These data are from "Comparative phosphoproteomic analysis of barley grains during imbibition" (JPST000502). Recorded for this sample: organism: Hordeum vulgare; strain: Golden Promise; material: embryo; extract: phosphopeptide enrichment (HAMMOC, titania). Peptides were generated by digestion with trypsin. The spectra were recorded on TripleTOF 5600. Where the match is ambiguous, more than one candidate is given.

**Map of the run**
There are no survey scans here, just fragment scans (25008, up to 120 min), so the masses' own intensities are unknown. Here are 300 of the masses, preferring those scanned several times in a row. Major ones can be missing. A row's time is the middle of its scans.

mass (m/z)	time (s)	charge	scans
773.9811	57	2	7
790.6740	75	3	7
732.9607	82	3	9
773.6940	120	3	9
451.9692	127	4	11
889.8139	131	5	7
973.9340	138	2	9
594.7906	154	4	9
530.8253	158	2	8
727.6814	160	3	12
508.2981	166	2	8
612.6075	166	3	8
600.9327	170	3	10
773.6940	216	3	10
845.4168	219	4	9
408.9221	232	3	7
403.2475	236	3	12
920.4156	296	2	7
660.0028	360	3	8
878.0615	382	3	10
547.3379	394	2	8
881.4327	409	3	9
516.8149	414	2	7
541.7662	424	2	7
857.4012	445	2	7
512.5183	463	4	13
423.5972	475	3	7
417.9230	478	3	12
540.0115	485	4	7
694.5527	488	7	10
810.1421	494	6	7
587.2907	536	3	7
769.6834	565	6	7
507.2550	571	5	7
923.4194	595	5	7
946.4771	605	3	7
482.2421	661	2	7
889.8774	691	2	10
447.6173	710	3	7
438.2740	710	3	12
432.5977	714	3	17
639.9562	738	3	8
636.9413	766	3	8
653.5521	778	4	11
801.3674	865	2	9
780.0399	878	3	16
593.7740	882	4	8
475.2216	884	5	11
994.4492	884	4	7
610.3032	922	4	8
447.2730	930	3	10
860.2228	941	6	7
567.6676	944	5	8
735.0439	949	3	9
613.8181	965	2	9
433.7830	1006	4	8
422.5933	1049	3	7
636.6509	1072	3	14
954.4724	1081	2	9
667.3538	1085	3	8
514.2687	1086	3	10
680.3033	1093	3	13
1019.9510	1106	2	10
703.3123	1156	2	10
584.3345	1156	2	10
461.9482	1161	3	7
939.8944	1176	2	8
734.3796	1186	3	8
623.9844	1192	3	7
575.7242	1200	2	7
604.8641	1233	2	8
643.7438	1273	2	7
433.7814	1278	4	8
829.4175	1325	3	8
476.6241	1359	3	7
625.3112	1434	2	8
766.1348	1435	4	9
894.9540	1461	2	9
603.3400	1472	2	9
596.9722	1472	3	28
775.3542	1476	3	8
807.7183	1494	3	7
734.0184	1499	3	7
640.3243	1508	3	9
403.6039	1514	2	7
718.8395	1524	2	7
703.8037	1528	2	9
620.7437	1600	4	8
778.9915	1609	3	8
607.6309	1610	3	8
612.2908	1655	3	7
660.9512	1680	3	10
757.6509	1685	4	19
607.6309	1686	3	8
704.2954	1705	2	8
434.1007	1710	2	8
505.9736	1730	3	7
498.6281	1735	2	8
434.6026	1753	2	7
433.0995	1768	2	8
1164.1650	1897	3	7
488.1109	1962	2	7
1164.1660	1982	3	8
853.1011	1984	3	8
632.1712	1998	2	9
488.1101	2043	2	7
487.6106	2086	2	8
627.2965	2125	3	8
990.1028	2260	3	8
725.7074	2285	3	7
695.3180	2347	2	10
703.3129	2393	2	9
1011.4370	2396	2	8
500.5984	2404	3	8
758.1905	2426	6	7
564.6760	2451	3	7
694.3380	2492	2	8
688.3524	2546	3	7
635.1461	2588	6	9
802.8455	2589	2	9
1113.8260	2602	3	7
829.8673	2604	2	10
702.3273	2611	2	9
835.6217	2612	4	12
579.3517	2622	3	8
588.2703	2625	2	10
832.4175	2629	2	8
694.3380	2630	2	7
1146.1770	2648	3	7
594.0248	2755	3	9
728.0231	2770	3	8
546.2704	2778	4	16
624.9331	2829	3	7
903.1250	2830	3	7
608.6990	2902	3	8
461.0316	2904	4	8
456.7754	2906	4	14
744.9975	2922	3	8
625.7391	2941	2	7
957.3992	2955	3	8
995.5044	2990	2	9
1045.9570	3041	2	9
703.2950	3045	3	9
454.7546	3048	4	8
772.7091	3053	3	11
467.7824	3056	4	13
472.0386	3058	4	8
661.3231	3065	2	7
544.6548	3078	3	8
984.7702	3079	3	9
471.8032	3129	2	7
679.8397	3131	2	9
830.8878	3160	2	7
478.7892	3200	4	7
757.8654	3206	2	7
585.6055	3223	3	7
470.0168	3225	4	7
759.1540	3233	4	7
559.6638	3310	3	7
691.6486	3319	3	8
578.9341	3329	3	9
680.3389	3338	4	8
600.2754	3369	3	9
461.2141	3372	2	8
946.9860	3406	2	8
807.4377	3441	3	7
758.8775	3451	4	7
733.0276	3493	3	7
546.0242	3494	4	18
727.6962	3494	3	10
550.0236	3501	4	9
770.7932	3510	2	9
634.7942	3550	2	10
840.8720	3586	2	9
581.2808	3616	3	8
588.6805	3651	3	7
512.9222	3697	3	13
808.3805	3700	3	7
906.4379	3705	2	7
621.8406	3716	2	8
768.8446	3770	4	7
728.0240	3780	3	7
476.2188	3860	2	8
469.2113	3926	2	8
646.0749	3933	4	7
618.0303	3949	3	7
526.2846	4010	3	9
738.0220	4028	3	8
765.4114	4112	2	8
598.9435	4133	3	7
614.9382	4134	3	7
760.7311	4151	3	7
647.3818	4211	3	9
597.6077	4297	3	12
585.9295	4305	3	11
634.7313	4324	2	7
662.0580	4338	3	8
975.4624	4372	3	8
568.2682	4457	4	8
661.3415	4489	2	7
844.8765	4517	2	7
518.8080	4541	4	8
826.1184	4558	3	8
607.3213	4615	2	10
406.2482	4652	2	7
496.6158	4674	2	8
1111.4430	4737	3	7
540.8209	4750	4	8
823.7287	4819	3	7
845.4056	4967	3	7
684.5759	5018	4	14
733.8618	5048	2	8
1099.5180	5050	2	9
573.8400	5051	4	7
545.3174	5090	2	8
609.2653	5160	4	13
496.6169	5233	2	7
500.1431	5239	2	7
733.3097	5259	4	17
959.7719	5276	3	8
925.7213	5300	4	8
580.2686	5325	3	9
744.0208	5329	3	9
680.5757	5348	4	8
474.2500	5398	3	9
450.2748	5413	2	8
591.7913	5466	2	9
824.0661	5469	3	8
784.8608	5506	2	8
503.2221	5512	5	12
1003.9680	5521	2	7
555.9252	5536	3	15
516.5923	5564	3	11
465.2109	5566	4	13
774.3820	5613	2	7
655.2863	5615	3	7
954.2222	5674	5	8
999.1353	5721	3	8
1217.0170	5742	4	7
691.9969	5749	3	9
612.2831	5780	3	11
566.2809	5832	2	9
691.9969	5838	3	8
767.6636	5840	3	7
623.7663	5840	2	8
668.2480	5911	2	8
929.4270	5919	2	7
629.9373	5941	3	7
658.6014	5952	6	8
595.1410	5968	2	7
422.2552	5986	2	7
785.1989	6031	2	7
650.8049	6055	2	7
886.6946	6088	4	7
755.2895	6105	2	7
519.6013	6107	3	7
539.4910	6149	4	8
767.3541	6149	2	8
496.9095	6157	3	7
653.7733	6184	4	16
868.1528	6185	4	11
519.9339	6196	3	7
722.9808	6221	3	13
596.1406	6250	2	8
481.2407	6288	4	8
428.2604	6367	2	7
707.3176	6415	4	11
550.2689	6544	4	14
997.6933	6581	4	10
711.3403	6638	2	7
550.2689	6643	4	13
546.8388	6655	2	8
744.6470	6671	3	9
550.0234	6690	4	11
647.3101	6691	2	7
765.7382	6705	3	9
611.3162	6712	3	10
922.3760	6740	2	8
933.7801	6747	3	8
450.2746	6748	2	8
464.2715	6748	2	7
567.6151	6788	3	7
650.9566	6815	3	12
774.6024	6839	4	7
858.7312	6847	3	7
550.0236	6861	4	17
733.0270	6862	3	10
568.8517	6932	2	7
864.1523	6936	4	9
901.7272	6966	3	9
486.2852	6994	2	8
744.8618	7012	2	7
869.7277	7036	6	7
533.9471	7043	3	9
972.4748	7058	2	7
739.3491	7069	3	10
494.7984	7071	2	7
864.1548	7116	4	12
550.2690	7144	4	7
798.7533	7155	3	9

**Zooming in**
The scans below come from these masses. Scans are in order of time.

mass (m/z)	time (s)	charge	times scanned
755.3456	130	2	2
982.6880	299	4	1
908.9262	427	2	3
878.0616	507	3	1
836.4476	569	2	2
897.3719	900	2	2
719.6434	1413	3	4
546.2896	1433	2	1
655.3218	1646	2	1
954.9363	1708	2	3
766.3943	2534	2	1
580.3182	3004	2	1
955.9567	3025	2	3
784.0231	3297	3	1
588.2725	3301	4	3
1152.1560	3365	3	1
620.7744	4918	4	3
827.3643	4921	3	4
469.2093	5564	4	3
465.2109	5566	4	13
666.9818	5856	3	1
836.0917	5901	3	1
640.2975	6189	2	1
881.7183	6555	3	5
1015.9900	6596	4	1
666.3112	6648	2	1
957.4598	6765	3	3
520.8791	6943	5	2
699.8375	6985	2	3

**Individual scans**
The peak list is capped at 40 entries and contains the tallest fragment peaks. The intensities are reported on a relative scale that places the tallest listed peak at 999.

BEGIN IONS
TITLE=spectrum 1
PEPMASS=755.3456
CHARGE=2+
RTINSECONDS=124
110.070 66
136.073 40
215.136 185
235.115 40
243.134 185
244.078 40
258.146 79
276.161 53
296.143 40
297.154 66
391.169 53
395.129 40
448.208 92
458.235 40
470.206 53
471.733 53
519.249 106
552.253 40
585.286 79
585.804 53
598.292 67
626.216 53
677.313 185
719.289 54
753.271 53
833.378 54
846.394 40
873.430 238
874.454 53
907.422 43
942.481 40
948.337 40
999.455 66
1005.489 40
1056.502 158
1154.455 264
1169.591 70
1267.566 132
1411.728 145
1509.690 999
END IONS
Plausible peptides:
  IEIGGS(+79.97)PVSAAGDEK, very strong
Peak identities: 448.208 -> y4; 519.249 -> y5; 677.313 -> y7; 873.430 -> y9; 1154.455 -> y12; 1267.566 -> y13; 243.134 -> b2; 833.378 -> b8; 258.146 -> y2-H2O; 471.733 -> y10-H3PO4^2+; 999.455 -> y11-H3PO4; 1056.502 -> y12-H3PO4; 1169.591 -> y13-H3PO4; 585.286 -> y13-H3PO4^2+; 215.136 -> a2; 1509.690 -> prec

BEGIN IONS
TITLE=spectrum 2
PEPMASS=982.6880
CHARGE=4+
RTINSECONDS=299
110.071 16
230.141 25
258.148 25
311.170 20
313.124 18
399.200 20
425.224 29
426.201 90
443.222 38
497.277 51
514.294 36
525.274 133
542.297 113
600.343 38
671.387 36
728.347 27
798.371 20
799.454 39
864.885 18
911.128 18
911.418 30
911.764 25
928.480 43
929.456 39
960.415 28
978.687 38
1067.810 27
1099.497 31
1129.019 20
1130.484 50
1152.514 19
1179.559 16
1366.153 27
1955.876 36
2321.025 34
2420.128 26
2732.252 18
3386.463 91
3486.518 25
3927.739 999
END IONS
Plausible peptides:
  SGIANVGESNTS(+79.97)PDVVAAQQGHGDESM(+15.99)QHEQAPSAVAR, weak
  SGIANVGES(+79.97)NTSPDVVAAQQGHGDESM(+15.99)QHEQAPSAVAR, very weak
  SGIANVGESNT(+79.97)SPDVVAAQQGHGDESM(+15.99)QHEQAPSAVAR, very weak
Too few site-determining ions to place the modification firmly.
Peak identities (best match): 600.343 -> y6; 671.387 -> y7; 799.454 -> y8; 928.480 -> y9; 864.885 -> y16^2+; 2321.025 -> y22; 2420.128 -> y23; 1366.153 -> y26^2+; 3386.463 -> y32; 258.148 -> b3; 443.222 -> b5; 542.297 -> b6; 728.347 -> b8; 929.456 -> b10; 1129.019 -> b23^2+; 1152.514 -> y22-NH3^2+; 311.170 -> b4-H2O; 425.224 -> b5-H2O; 426.201 -> b5-NH3; 525.274 -> b6-NH3; 798.371 -> b9-NH3; 911.418 -> b10-H2O; 1099.497 -> b12-H3PO4; 3927.739 -> prec; 399.200 -> int(AAQQ); 110.071 -> immonium H

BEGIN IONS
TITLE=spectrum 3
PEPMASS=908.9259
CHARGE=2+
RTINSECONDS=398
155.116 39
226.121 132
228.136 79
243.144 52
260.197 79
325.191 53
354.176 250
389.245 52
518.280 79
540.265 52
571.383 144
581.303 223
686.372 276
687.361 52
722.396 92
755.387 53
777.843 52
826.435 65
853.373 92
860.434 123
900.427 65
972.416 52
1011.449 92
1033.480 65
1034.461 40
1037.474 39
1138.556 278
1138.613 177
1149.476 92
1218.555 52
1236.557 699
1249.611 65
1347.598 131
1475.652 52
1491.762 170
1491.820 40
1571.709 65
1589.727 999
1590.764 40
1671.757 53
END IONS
Plausible peptides:
  NLPQQPQSAS(+79.97)PAEELK, very strong
Peak identities: 260.197 -> y2; 389.245 -> y3; 518.280 -> y4; 686.372 -> y6; 853.373 -> y7; 1011.449 -> y9; 1236.557 -> y11; 1589.727 -> y14; 228.136 -> b2; 325.191 -> b3; 581.303 -> b5; 755.387 -> y7-H3PO4; 826.435 -> y8-H3PO4; 1138.556 -> y11-H3PO4; 1218.555 -> y11-H2O; 1347.598 -> y12-NH3; 1475.652 -> y13-NH3; 1491.762 -> y14-H3PO4; 1571.709 -> y14-H2O; 900.427 -> prec-NH3^2+; 226.121 -> int(PQ); 354.176 -> int(PQQ); 540.265 -> int(PAEEL)

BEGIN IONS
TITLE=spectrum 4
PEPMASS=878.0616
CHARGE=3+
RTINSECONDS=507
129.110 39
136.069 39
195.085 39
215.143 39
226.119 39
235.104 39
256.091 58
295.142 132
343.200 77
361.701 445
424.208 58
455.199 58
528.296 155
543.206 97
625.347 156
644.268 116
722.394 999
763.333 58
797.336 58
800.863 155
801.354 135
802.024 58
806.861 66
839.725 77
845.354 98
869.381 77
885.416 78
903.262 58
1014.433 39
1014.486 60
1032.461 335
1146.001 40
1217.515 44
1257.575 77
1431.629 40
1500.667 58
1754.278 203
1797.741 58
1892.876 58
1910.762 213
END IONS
Plausible peptides:
  IQTPQDSDFPQSSS(+79.97)PSQPPPQQR, weak
  IQTPQDSDFPQSSSPS(+79.97)QPPPQQR, very weak
  IQTPQDSDFPQSS(+79.97)SPSQPPPQQR, very weak
Too few site-determining ions to place the modification firmly.
Peak identities (best match): 528.296 -> y4; 625.347 -> y5; 722.394 -> y6; 361.701 -> y6^2+; 800.863 -> y14^2+; 343.200 -> b3; 1032.461 -> b9; 1257.575 -> b11; 1431.629 -> b13; 1910.762 -> b17; 1014.433 -> b9-H2O; 1500.667 -> b14-H3PO4; 226.119 -> int(PQ); 543.206 -> int(PQDSD)

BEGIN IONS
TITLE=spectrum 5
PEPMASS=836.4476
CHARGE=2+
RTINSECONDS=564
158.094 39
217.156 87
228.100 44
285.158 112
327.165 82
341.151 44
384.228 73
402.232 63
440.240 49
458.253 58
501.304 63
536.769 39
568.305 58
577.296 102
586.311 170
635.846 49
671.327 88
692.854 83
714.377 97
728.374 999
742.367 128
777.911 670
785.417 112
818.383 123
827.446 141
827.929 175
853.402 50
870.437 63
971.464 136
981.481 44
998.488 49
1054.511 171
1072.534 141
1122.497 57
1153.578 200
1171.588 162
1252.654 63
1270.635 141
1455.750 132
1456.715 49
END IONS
Plausible peptides:
  TGSVLQQAGETVVNAVV, very strong
Peak identities: 217.156 -> y2; 402.232 -> y4; 501.304 -> y5; 458.253 -> b5; 586.311 -> b6; 714.377 -> b7; 785.417 -> b8; 971.464 -> b10; 1072.534 -> b11; 1171.588 -> b12; 1455.750 -> b15; 228.100 -> b3-H2O; 327.165 -> b4-H2O; 568.305 -> b6-H2O; 1054.511 -> b11-H2O; 1153.578 -> b12-H2O; 1252.654 -> b13-H2O; 827.446 -> prec-H2O^2+; 827.929 -> prec-NH3^2+

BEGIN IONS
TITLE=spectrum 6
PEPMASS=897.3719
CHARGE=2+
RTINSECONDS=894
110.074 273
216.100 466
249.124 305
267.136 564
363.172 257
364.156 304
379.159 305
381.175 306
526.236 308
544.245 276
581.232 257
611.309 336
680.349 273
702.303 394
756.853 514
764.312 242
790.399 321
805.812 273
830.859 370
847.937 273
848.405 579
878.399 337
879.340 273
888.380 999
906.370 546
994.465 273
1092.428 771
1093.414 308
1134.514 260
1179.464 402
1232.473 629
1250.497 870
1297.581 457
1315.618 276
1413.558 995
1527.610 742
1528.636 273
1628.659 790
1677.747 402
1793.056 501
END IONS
Plausible peptides:
  VISHSSS(+79.97)GAGESAYNTF, moderate
  VISHS(+79.97)SSGAGESAYNTF, very weak
  VISHSS(+79.97)SGAGESAYNTF, very weak
  VIS(+79.97)HSSSGAGESAYNTF, very weak
Too few site-determining ions to place the modification firmly.
Peak identities (best match): 267.136 -> y2; 381.175 -> y3; 544.245 -> y4; 702.303 -> y6; 888.380 -> y8; 611.309 -> b6; 906.370 -> b9; 1092.428 -> b11; 1179.464 -> b12; 1250.497 -> b13; 1413.558 -> b14; 1527.610 -> b15; 764.312 -> b15^2+; 1628.659 -> b16; 249.124 -> y2-H2O; 363.172 -> y3-H2O; 364.156 -> y3-NH3; 526.236 -> y4-H2O; 680.349 -> b7-H3PO4; 994.465 -> b11-H3PO4; 581.232 -> b12-H2O^2+; 1232.473 -> b13-H2O; 1315.618 -> b14-H3PO4; 805.812 -> b16-H2O^2+; 379.159 -> int(YNT); 110.074 -> immonium H

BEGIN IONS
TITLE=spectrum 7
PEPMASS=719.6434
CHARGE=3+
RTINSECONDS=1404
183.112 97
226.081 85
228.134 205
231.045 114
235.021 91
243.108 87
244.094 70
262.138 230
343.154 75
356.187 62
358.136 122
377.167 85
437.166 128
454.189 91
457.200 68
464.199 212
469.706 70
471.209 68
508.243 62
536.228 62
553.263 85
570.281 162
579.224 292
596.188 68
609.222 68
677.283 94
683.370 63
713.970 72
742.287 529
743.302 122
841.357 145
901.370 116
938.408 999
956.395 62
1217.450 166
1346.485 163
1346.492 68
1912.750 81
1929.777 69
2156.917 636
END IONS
Plausible peptides:
  LNQDVLQC(+305.07)PVYDSDDK, strong
Peak identities: 262.138 -> y2; 377.167 -> y3; 464.199 -> y4; 579.224 -> y5; 742.287 -> y6; 841.357 -> y7; 938.408 -> y8; 469.706 -> y8^2+; 1346.485 -> y9; 901.370 -> y13^2+; 1929.777 -> y14; 228.134 -> b2; 356.187 -> b3; 570.281 -> b5; 683.370 -> b6; 1912.750 -> y14-NH3; 956.395 -> y14-H2O^2+; 454.189 -> b4-NH3; 553.263 -> b5-NH3; 713.970 -> prec-NH3^3+; 2156.917 -> prec; 243.108 -> int(NQ); 244.094 -> int(QD); 358.136 -> int(NQD); 457.200 -> int(NQDV)

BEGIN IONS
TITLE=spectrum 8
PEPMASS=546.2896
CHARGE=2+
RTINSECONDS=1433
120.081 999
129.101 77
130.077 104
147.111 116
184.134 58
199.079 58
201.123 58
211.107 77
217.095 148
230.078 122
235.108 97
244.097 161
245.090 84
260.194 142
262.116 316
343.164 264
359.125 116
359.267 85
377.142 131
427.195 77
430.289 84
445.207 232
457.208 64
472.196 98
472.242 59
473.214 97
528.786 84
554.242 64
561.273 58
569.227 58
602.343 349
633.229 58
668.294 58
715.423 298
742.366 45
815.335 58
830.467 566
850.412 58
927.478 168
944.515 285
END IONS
Plausible peptides:
  FNDLNEVIK, very strong
Peak identities: 147.111 -> y1; 260.194 -> y2; 359.267 -> y3; 602.343 -> y5; 715.423 -> y6; 262.116 -> b2; 377.142 -> b3; 129.101 -> y1-H2O; 927.478 -> y8-NH3; 245.090 -> b2-NH3; 472.196 -> int(DLNE); 120.081 -> immonium F

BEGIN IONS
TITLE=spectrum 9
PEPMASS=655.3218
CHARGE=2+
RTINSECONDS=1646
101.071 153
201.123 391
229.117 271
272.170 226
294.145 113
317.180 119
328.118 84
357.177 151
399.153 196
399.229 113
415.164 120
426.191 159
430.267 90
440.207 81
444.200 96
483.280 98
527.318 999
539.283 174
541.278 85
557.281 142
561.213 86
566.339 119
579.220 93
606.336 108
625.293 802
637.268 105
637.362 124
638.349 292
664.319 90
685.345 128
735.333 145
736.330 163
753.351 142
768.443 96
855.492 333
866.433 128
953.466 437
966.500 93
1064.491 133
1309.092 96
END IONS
Plausible peptides:
  DLQSLQPLST(+79.97)K, weak
  DLQSLQPLS(+79.97)TK, weak
Too few site-determining ions to place the modification firmly.
Peak identities (best match): 415.164 -> y3; 625.293 -> y5; 753.351 -> y6; 866.433 -> y7; 953.466 -> y8; 229.117 -> b2; 357.177 -> b3; 685.345 -> b6; 317.180 -> y3-H3PO4; 430.267 -> y4-H3PO4; 527.318 -> y5-H3PO4; 735.333 -> y6-H2O; 736.330 -> y6-NH3; 855.492 -> y8-H3PO4; 1064.491 -> y9-NH3; 426.191 -> b4-H2O; 539.283 -> b5-H2O; 201.123 -> a2; 606.336 -> prec-H3PO4^2+; 101.071 -> immonium Q

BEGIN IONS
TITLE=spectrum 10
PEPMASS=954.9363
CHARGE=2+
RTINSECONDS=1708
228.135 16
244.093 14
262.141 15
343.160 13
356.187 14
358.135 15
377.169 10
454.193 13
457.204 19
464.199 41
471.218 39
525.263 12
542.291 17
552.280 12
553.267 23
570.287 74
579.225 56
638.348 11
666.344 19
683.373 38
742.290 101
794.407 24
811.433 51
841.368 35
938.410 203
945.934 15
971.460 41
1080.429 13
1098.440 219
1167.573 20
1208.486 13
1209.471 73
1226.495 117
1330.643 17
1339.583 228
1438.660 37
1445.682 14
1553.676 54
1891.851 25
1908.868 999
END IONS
Relative to scan 7, the neutral mass is about 248.05 Da lighter. Shared peaks include scan 7's b6, y2, y3, y4, y5, y6, y7 and y8. Shifted by that mass: scan 7's y9 to 1098.440.
Plausible peptides:
  LNQDVLQC(+57.02)PVYDSDDK, very strong
Peak identities: 262.141 -> y2; 377.169 -> y3; 464.199 -> y4; 579.225 -> y5; 742.290 -> y6; 841.368 -> y7; 938.410 -> y8; 1098.440 -> y9; 1226.495 -> y10; 1339.583 -> y11; 1438.660 -> y12; 1553.676 -> y13; 228.135 -> b2; 356.187 -> b3; 471.218 -> b4; 570.287 -> b5; 683.373 -> b6; 811.433 -> b7; 971.460 -> b8; 1167.573 -> b10; 1330.643 -> b11; 1445.682 -> b12; 1080.429 -> y9-H2O; 1208.486 -> y10-H2O; 1209.471 -> y10-NH3; 454.193 -> b4-NH3; 552.280 -> b5-H2O; 553.267 -> b5-NH3; 666.344 -> b6-NH3; 794.407 -> b7-NH3; 542.291 -> a5; 945.934 -> prec-H2O^2+; 1908.868 -> prec; 244.093 -> int(QD); 343.160 -> int(QDV); 358.135 -> int(NQD); 457.204 -> int(NQDV)

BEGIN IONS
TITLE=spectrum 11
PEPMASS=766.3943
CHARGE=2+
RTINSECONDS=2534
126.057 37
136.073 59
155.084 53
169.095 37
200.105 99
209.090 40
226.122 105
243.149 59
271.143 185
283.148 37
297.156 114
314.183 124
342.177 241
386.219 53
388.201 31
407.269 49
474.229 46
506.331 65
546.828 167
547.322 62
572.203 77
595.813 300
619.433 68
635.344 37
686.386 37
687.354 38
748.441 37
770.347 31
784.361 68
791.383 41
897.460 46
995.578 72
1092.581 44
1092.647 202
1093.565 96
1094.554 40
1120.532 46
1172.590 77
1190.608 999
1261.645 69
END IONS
Plausible peptides:
  AGAAAPPVLVLSNS(+79.97)GK, weak
  AGAAAPPVLVLS(+79.97)NSGK, very weak
Too few site-determining ions to place the modification firmly.
Peak identities (best match): 572.203 -> y5; 784.361 -> y7; 897.460 -> y8; 1093.565 -> y10; 1190.608 -> y11; 595.813 -> y11^2+; 1261.645 -> y12; 200.105 -> b3; 271.143 -> b4; 342.177 -> b5; 635.344 -> b8; 748.441 -> b9; 474.229 -> y5-H3PO4; 686.386 -> y7-H3PO4; 995.578 -> y10-H3PO4; 1092.647 -> y11-H3PO4; 1172.590 -> y11-H2O; 546.828 -> y11-H3PO4^2+; 314.183 -> a5; 169.095 -> int(AP); 506.331 -> int(PPVLV)

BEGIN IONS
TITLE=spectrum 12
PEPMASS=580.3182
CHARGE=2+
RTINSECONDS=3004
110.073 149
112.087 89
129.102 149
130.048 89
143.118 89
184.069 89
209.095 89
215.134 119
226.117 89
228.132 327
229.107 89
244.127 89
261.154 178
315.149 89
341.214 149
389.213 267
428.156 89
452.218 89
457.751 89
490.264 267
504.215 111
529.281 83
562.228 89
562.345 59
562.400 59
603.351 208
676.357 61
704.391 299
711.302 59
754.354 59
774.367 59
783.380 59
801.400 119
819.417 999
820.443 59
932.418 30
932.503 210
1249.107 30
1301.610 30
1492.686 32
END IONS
Plausible peptides:
  GGLIDTLTGANK, very strong
Peak identities: 261.154 -> y2; 389.213 -> y4; 490.264 -> y5; 603.351 -> y6; 704.391 -> y7; 819.417 -> y8; 932.503 -> y9; 228.132 -> b3; 341.214 -> b4; 129.102 -> y1-H2O; 244.127 -> y2-NH3; 801.400 -> y8-H2O; 457.751 -> y9-H2O^2+

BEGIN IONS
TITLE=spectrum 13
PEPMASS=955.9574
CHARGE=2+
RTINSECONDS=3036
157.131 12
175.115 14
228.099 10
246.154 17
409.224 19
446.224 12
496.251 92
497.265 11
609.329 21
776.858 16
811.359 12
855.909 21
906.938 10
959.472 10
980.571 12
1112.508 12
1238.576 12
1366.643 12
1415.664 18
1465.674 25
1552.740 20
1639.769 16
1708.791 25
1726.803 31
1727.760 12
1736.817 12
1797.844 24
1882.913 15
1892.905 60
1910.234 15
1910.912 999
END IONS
Plausible peptides:
  IASSSTLSGKNY(+79.97)RSFGR, moderate
  IASSSTLSGKNYRS(+79.97)FGR, very weak
  IASSSTLS(+79.97)GKNYRSFGR, very weak
Too few site-determining ions to place the modification firmly.
Peak identities (best match): 1552.740 -> y13; 776.858 -> y13^2+; 1639.769 -> y14; 1726.803 -> y15; 1797.844 -> y16; 446.224 -> b5; 1736.817 -> b16; 1708.791 -> y15-H2O; 157.131 -> a2

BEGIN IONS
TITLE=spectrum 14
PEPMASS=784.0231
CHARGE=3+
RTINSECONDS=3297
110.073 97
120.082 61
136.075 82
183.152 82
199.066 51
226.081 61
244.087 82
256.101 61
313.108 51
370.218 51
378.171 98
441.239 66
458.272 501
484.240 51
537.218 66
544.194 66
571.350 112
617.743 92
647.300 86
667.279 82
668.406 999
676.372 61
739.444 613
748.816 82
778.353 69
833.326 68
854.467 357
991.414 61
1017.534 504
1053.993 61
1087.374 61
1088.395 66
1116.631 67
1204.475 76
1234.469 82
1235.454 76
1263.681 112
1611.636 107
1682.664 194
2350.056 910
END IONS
Plausible peptides:
  NEC(+305.07)INHAFVYDAPLPVSR, strong
Peak identities: 458.272 -> y4; 571.350 -> y5; 668.406 -> y6; 739.444 -> y7; 854.467 -> y8; 1017.534 -> y9; 1263.681 -> y11; 1053.993 -> y16^2+; 1087.374 -> b7; 544.194 -> b7^2+; 1234.469 -> b8; 617.743 -> b8^2+; 667.279 -> b9^2+; 1611.636 -> b11; 1682.664 -> b12; 441.239 -> y4-NH3; 226.081 -> b2-H2O; 833.326 -> b12-NH3^2+; 778.353 -> prec-NH3^3+; 2350.056 -> prec; 110.073 -> immonium H; 120.082 -> immonium F; 136.075 -> immonium Y

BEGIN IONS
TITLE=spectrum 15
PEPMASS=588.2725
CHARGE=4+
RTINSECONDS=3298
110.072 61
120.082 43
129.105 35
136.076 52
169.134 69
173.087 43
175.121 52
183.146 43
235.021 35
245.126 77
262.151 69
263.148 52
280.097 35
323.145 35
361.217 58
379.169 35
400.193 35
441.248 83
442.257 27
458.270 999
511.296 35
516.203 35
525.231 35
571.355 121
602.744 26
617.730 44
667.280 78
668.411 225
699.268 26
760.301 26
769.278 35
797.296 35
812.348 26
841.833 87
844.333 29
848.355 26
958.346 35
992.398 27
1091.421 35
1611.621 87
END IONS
The same neutral mass as scan 14, at another charge and at about the same time. Shared peaks include scan 14's b8^2+, b9^2+, b11, y4, y5 and y6.
Plausible peptides:
  NEC(+305.07)INHAFVYDAPLPVSR, moderate
Peak identities: 175.121 -> y1; 262.151 -> y2; 361.217 -> y3; 458.270 -> y4; 571.355 -> y5; 668.411 -> y6; 617.730 -> b8^2+; 667.280 -> b9^2+; 1611.621 -> b11; 841.833 -> b12^2+; 245.126 -> y2-NH3; 441.248 -> y4-NH3; 797.296 -> b11-H2O^2+; 323.145 -> int(NHA); 525.231 -> int(FVYD); 110.072 -> immonium H; 120.082 -> immonium F; 136.076 -> immonium Y

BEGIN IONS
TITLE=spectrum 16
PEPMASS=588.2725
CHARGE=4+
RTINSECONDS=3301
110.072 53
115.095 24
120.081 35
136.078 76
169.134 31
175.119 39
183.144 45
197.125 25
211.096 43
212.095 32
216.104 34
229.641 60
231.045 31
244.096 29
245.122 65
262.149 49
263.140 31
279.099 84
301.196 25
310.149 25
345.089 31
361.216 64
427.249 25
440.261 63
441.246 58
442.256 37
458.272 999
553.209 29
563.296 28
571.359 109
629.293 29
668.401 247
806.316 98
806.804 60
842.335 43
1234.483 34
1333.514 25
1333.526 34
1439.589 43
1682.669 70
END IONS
The same neutral mass as scan 14, at another charge and at about the same time. The peaks in common include that scan's b8, b12, y4, y5 and y6.
Plausible peptides:
  NEC(+305.07)INHAFVYDAPLPVSR, moderate
Peak identities: 175.119 -> y1; 262.149 -> y2; 361.216 -> y3; 458.272 -> y4; 229.641 -> y4^2+; 571.359 -> y5; 668.401 -> y6; 244.096 -> b2; 1234.483 -> b8; 1333.526 -> b9; 806.316 -> b11^2+; 1682.669 -> b12; 245.122 -> y2-NH3; 440.261 -> y4-H2O; 441.246 -> y4-NH3; 263.140 -> int(VY); 279.099 -> int(YD); 110.072 -> immonium H; 120.081 -> immonium F; 136.078 -> immonium Y

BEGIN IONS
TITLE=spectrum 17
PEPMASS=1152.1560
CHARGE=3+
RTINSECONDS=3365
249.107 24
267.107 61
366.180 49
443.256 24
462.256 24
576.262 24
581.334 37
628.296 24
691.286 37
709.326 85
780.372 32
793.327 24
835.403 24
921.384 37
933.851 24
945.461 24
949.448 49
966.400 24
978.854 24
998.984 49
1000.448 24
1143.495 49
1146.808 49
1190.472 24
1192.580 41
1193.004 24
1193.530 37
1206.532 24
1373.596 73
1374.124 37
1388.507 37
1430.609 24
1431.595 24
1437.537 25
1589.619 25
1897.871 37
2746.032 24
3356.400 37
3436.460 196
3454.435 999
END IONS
Plausible peptides:
  EHVIDDPDERPSS(+79.97)PPDGVEEFTDDDGTIYK, weak
  EHVIDDPDERPS(+79.97)SPPDGVEEFTDDDGTIYK, very weak
  EHVIDDPDERPSSPPDGVEEFT(+79.97)DDDGTIYK, very weak
Too few site-determining ions to place the modification firmly.
Peak identities (best match): 581.334 -> y5; 1897.871 -> y17; 1373.596 -> y24^2+; 267.107 -> b2; 366.180 -> b3; 709.326 -> b6; 921.384 -> b8; 1206.532 -> b10

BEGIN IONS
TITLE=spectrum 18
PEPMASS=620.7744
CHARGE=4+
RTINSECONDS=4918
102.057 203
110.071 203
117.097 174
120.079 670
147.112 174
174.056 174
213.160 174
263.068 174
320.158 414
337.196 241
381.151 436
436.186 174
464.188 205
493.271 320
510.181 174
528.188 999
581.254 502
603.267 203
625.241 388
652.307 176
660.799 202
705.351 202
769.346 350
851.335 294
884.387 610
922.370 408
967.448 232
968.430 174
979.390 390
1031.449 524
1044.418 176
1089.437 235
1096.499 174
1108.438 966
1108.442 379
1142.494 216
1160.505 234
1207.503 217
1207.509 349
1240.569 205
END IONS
Plausible peptides:
  TNYEVSDPDSVLEGDLDGFIS(+79.97)K, weak
Peak identities: 147.112 -> y1; 1031.449 -> y9; 1108.442 -> b10; 1207.509 -> b11; 120.079 -> immonium F

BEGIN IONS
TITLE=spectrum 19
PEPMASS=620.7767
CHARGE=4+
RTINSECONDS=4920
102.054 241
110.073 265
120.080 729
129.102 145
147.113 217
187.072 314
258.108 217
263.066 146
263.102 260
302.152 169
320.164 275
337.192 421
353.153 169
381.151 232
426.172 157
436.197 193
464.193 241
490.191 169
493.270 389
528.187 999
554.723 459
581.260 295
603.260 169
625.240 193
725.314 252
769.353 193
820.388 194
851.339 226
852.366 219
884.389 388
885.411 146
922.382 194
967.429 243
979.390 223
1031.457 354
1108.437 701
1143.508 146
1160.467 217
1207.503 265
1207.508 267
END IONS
Plausible peptides:
  TNYEVSDPDSVLEGDLDGFIS(+79.97)K, weak
Peak identities: 147.113 -> y1; 1031.457 -> y9; 1160.467 -> y10; 1108.437 -> b10; 1207.508 -> b11; 129.102 -> y1-H2O; 490.191 -> b4-H2O; 102.054 -> immonium E; 120.080 -> immonium F

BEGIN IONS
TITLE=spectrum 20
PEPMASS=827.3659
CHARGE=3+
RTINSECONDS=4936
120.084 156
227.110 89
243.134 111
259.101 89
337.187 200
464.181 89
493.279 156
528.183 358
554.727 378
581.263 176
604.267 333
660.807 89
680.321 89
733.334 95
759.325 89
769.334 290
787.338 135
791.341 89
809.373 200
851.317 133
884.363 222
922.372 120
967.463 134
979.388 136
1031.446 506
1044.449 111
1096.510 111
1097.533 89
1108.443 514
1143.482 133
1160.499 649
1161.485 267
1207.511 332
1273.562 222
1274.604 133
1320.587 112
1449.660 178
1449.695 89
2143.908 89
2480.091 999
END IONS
Plausible peptides:
  TNYEVSDPDSVLEGDLDGFIS(+79.97)K, weak
Peak identities: 1031.446 -> y9; 1160.499 -> y10; 1273.562 -> y11; 1108.443 -> b10; 1207.511 -> b11; 1320.587 -> b12; 1449.660 -> b13; 1143.482 -> y10-NH3; 2480.091 -> prec; 120.084 -> immonium F

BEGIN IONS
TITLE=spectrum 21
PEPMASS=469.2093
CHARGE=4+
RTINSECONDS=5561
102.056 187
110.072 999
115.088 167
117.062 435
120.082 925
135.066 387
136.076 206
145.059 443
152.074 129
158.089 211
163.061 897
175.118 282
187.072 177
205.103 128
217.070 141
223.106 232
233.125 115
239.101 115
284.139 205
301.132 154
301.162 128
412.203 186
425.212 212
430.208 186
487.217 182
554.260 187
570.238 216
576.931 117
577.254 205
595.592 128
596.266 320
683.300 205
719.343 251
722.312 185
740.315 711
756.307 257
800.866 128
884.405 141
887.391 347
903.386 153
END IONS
Plausible peptides:
  SGESGRPYH(+15.99)FGEESYR, weak
  SGESGRP(+15.99)YHFGEESYR, very weak
Too few site-determining ions to place the modification firmly.
Peak identities (best match): 175.118 -> y1; 425.212 -> y3; 554.260 -> y4; 683.300 -> y5; 740.315 -> y6; 887.391 -> y7; 800.866 -> y13^2+; 577.254 -> y14^3+; 145.059 -> b2; 596.266 -> b11^2+; 722.312 -> y6-H2O; 187.072 -> int(GE); 301.162 -> int(SGR); 102.056 -> immonium E; 110.072 -> immonium H; 120.082 -> immonium F; 136.076 -> immonium Y

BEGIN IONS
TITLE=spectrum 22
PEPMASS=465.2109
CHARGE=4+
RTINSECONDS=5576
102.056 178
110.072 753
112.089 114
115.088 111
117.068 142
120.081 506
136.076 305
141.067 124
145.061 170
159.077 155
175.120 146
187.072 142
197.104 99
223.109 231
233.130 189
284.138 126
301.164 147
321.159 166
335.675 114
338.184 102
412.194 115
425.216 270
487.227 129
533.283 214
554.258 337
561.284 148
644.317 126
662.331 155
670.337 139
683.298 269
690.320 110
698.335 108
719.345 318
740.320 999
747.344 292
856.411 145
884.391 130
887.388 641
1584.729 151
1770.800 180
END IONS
Plausible peptides:
  SGESGRPYHFGEESYR, very strong
Peak identities: 175.120 -> y1; 338.184 -> y2; 425.216 -> y3; 554.258 -> y4; 683.298 -> y5; 740.320 -> y6; 887.388 -> y7; 1584.729 -> y13; 1770.800 -> y15; 145.061 -> b2; 321.159 -> y2-NH3; 117.068 -> a2; 159.077 -> int(GE-CO); 187.072 -> int(GE); 301.164 -> int(SGR); 102.056 -> immonium E; 110.072 -> immonium H; 112.089 -> immonium R-NH3; 120.081 -> immonium F; 136.076 -> immonium Y

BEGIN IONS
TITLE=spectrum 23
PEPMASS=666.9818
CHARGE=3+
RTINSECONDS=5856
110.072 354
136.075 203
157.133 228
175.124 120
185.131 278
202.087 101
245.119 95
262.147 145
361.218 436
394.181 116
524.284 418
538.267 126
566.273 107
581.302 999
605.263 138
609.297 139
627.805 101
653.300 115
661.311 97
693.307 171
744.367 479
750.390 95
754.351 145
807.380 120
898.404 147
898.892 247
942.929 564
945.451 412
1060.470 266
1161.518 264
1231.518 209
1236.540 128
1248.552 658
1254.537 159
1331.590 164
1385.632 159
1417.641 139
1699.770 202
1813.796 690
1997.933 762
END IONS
Plausible peptides: no confident match

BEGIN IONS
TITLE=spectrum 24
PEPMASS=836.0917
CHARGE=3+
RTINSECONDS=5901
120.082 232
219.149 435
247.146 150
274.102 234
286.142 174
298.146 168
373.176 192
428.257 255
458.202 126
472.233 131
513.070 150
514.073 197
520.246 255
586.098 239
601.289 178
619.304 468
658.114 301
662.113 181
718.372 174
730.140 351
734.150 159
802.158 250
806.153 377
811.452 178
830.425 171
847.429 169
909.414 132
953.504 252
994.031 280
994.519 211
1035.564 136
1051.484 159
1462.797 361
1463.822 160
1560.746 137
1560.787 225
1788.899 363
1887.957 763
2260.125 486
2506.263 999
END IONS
Plausible peptides:
  VFSGEVVEVPAELVAAGSRT(+79.97)PSPK, weak
  VFSGEVVEVPAELVAAGS(+79.97)RTPSPK, very weak
  VFSGEVVEVPAELVAAGSRTPS(+79.97)PK, very weak
Too few site-determining ions to place the modification firmly.
Peak identities (best match): 428.257 -> y4; 909.414 -> y8; 1051.484 -> y10; 1560.787 -> y15; 830.425 -> y16^2+; 1788.899 -> y17; 1887.957 -> y18; 994.031 -> y19^2+; 2260.125 -> y22; 247.146 -> b2; 520.246 -> b5; 619.304 -> b6; 718.372 -> b7; 847.429 -> b8; 811.452 -> y8-H3PO4; 953.504 -> y10-H3PO4; 1462.797 -> y15-H3PO4; 601.289 -> b6-H2O; 219.149 -> a2; 2506.263 -> prec; 274.102 -> int(SGE); 286.142 -> int(GEV); 373.176 -> int(SGEV); 120.082 -> immonium F

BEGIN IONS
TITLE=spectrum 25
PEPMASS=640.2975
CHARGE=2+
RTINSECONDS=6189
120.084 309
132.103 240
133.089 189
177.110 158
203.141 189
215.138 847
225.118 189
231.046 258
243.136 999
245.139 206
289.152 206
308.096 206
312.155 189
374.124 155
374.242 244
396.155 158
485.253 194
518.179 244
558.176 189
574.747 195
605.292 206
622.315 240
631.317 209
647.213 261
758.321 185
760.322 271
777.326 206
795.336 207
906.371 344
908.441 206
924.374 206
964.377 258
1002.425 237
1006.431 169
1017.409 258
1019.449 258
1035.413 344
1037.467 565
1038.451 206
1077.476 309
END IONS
Plausible peptides:
  IEIEC(+305.07)IAAL, strong
Peak identities: 132.103 -> y1; 203.141 -> y2; 795.336 -> y5; 924.374 -> y6; 1037.467 -> y7; 243.136 -> b2; 485.253 -> b4; 1006.431 -> b6; 1077.476 -> b7; 906.371 -> y6-H2O; 1019.449 -> y7-H2O; 215.138 -> a2

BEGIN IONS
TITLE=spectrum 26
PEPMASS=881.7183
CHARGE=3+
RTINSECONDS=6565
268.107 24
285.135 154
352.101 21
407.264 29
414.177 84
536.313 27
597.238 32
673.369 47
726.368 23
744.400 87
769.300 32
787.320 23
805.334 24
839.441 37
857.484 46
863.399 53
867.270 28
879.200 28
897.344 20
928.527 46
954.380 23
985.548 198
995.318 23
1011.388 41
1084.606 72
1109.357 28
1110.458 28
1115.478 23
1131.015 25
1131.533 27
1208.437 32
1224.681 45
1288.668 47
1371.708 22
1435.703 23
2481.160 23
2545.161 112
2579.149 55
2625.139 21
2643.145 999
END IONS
Plausible peptides:
  FHEGGS(+79.97)GDQGGVM(+15.99)GM(+15.99)VGALAHEFLK, very strong
Peak identities: 407.264 -> y3; 536.313 -> y4; 673.369 -> y5; 744.400 -> y6; 857.484 -> y7; 928.527 -> y8; 985.548 -> y9; 1084.606 -> y10; 1288.668 -> y12; 1435.703 -> y13; 1115.478 -> y22^2+; 285.135 -> b2; 414.177 -> b3; 867.270 -> b8; 995.318 -> b9; 1109.357 -> b11; 1208.437 -> b12; 1371.708 -> y13-CH4SO; 1131.015 -> y23-H3PO4^2+; 597.238 -> b6-H3PO4; 769.300 -> b8-H3PO4; 897.344 -> b9-H3PO4; 954.380 -> b10-H3PO4; 1011.388 -> b11-H3PO4; 1110.458 -> b12-H3PO4; 2643.145 -> prec; 352.101 -> int(M(+15.99)GM(+15.99))

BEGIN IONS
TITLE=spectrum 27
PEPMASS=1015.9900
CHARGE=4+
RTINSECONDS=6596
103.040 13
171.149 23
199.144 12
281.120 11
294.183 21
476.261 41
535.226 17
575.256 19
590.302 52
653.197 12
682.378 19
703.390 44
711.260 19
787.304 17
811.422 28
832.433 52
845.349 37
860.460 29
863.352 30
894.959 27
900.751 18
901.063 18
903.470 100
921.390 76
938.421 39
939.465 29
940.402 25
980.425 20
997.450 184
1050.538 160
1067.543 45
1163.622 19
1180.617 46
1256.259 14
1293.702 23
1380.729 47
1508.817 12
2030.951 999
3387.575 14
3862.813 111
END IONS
Plausible peptides:
  VVPPGGEHPGAGNIKLS(+79.97)PGHQENTESNNLFAELNPFGR, weak
  VVPPGGEHPGAGNIKLSPGHQENTES(+79.97)NNLFAELNPFGR, very weak
  VVPPGGEHPGAGNIKLSPGHQENT(+79.97)ESNNLFAELNPFGR, very weak
Too few site-determining ions to place the modification firmly.
Peak identities (best match): 476.261 -> y4; 590.302 -> y5; 703.390 -> y6; 832.433 -> y7; 903.470 -> y8; 1050.538 -> y9; 1163.622 -> y10; 3862.813 -> y36; 199.144 -> b2; 171.149 -> a2; 294.183 -> int(VPP); 575.256 -> int(PPGGEH)

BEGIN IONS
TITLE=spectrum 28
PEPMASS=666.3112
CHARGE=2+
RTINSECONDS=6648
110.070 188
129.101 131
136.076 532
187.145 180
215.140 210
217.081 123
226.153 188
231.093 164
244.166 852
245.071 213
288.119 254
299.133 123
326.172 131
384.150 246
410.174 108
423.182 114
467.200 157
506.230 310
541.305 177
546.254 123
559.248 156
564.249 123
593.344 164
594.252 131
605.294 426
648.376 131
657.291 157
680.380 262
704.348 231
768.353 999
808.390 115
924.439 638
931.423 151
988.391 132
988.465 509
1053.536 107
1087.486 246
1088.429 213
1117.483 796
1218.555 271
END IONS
Plausible peptides:
  LTEGYYVM(+15.99)DPK, very strong
Peak identities: 244.166 -> y2; 506.230 -> y4; 605.294 -> y5; 768.353 -> y6; 931.423 -> y7; 1117.483 -> y9; 559.248 -> y9^2+; 1218.555 -> y10; 215.140 -> b2; 129.101 -> y1-H2O; 226.153 -> y2-H2O; 326.172 -> b3-H2O; 546.254 -> b5-H2O; 808.390 -> b7-H2O; 187.145 -> a2; 288.119 -> int(TEG); 410.174 -> int(YVM(+15.99)); 136.076 -> immonium Y

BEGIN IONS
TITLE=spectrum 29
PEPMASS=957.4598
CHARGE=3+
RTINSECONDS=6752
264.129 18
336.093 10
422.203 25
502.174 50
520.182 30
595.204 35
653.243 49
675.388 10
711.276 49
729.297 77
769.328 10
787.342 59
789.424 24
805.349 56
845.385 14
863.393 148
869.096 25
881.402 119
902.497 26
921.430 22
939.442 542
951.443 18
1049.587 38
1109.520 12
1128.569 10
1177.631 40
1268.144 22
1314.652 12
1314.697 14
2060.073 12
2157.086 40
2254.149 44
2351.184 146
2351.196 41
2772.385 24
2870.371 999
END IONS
Plausible peptides:
  APS(+79.97)PSPPPPASGAQYAHQFLNTALSQR, strong
Peak identities: 675.388 -> y6; 789.424 -> y7; 902.497 -> y8; 1049.587 -> y9; 1177.631 -> y10; 1314.697 -> y11; 2157.086 -> y20; 2254.149 -> y21; 2351.184 -> y22; 1268.144 -> y24^2+; 336.093 -> b3; 520.182 -> b5; 422.203 -> b5-H3PO4; 502.174 -> b5-H2O; 951.443 -> prec-H2O^3+; 2870.371 -> prec

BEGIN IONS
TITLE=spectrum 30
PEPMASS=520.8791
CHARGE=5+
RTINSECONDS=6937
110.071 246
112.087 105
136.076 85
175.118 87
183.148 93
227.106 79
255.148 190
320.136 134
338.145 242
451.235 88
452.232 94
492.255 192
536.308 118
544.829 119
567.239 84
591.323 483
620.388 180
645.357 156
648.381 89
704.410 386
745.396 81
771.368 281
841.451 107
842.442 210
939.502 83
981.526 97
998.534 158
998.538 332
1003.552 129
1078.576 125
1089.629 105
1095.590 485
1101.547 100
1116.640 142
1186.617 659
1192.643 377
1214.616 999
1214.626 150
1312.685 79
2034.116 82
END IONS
Plausible peptides:
  RSRS(+79.97)PPRPSLPPPPPIGSSRPER, moderate
  RS(+79.97)RSPPRPSLPPPPPIGSSRPER, very weak
Too few site-determining ions to place the modification firmly.
Peak identities (best match): 175.118 -> y1; 998.538 -> y9; 1095.590 -> y10; 1192.643 -> y11; 645.357 -> y12^2+; 2034.116 -> y19; 567.239 -> b4; 1214.616 -> b10; 771.368 -> y7-NH3; 1003.552 -> b9-H3PO4; 1116.640 -> b10-H3PO4; 1186.617 -> a10; 648.381 -> int(PPRPSL); 112.087 -> immonium R-NH3

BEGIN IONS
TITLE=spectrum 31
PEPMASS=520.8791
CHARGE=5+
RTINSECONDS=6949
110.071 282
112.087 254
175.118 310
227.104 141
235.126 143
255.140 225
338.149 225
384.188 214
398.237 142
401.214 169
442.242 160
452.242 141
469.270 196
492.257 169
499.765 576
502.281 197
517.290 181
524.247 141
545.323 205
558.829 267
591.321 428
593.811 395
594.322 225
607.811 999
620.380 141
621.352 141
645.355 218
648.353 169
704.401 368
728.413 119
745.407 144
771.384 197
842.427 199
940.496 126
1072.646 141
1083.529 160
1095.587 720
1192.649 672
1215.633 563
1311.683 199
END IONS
Plausible peptides:
  RSRS(+79.97)PPRPSLPPPPPIGSSRPER, moderate
  RS(+79.97)RSPPRPSLPPPPPIGSSRPER, very weak
  RSRSPPRPS(+79.97)LPPPPPIGSSRPER, very weak
Too few site-determining ions to place the modification firmly.
Peak identities (best match): 175.118 -> y1; 401.214 -> y3; 499.765 -> y9^2+; 1095.587 -> y10; 1192.649 -> y11; 645.355 -> y12^2+; 607.811 -> b10^2+; 1311.683 -> b11; 384.188 -> y3-NH3; 771.384 -> y7-NH3; 442.242 -> y8-H2O^2+; 469.270 -> b4-H3PO4; 1083.529 -> b9-H2O; 502.281 -> b9-H3PO4^2+; 558.829 -> b10-H3PO4^2+; 704.401 -> b13-H3PO4^2+; 227.104 -> int(PE); 112.087 -> immonium R-NH3

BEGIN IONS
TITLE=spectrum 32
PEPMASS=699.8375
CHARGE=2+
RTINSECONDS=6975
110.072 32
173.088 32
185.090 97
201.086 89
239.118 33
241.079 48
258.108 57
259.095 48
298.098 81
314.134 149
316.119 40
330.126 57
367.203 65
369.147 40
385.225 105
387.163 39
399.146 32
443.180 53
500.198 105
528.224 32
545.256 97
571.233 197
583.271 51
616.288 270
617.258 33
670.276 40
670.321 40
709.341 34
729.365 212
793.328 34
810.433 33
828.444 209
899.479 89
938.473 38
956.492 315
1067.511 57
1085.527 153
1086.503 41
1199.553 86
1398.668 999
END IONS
Plausible peptides:
  (+42.01)-AAEEGAVIAC(+57.02)HTK, very strong
Peak identities: 385.225 -> y3; 545.256 -> y4; 616.288 -> y5; 729.365 -> y6; 828.444 -> y7; 899.479 -> y8; 956.492 -> y9; 1085.527 -> y10; 185.090 -> b2; 314.134 -> b3; 443.180 -> b4; 500.198 -> b5; 571.233 -> b6; 367.203 -> y3-H2O; 528.224 -> y4-NH3; 810.433 -> y7-H2O; 938.473 -> y9-H2O; 1067.511 -> y10-H2O; 1398.668 -> prec; 201.086 -> int(AE); 258.108 -> int(EGA); 298.098 -> int(C(+57.02)H); 330.126 -> int(AEE); 399.146 -> int(C(+57.02)HT); 110.072 -> immonium H

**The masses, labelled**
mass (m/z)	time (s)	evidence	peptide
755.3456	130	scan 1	IEIGGS(+79.97)PVSAAGDEK
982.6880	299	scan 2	SGIANVGESNTS(+79.97)PDVVAAQQGHGDESM(+15.99)QHEQAPSAVAR (site uncertain)
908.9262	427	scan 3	NLPQQPQSAS(+79.97)PAEELK
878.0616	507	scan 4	IQTPQDSDFPQSSS(+79.97)PSQPPPQQR (site uncertain)
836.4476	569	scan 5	TGSVLQQAGETVVNAVV
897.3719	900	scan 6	VISHSSS(+79.97)GAGESAYNTF (site uncertain)
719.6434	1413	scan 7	LNQDVLQC(+305.07)PVYDSDDK
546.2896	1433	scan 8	FNDLNEVIK
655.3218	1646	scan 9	DLQSLQPLST(+79.97)K (site uncertain)
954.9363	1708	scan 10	LNQDVLQC(+57.02)PVYDSDDK
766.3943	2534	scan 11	AGAAAPPVLVLSNS(+79.97)GK (site uncertain)
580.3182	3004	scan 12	GGLIDTLTGANK
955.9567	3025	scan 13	IASSSTLSGKNY(+79.97)RSFGR (site uncertain)
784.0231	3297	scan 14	NEC(+305.07)INHAFVYDAPLPVSR
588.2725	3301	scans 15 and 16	NEC(+305.07)INHAFVYDAPLPVSR (uncertain)
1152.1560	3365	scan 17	EHVIDDPDERPSS(+79.97)PPDGVEEFTDDDGTIYK (only a guess)
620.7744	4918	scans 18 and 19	TNYEVSDPDSVLEGDLDGFIS(+79.97)K (uncertain)
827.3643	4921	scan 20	TNYEVSDPDSVLEGDLDGFIS(+79.97)K (uncertain)
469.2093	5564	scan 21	SGESGRPYH(+15.99)FGEESYR (only a guess)
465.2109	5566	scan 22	SGESGRPYHFGEESYR
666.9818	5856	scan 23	unknown
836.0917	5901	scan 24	VFSGEVVEVPAELVAAGSRT(+79.97)PSPK (site uncertain)
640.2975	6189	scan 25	IEIEC(+305.07)IAAL
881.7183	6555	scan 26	FHEGGS(+79.97)GDQGGVM(+15.99)GM(+15.99)VGALAHEFLK
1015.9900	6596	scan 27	VVPPGGEHPGAGNIKLS(+79.97)PGHQENTESNNLFAELNPFGR (only a guess)
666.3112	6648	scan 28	LTEGYYVM(+15.99)DPK
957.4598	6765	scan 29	APS(+79.97)PSPPPPASGAQYAHQFLNTALSQR
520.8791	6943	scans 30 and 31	RSRS(+79.97)PPRPSLPPPPPIGSSRPER (site uncertain)
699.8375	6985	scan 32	(+42.01)-AAEEGAVIAC(+57.02)HTK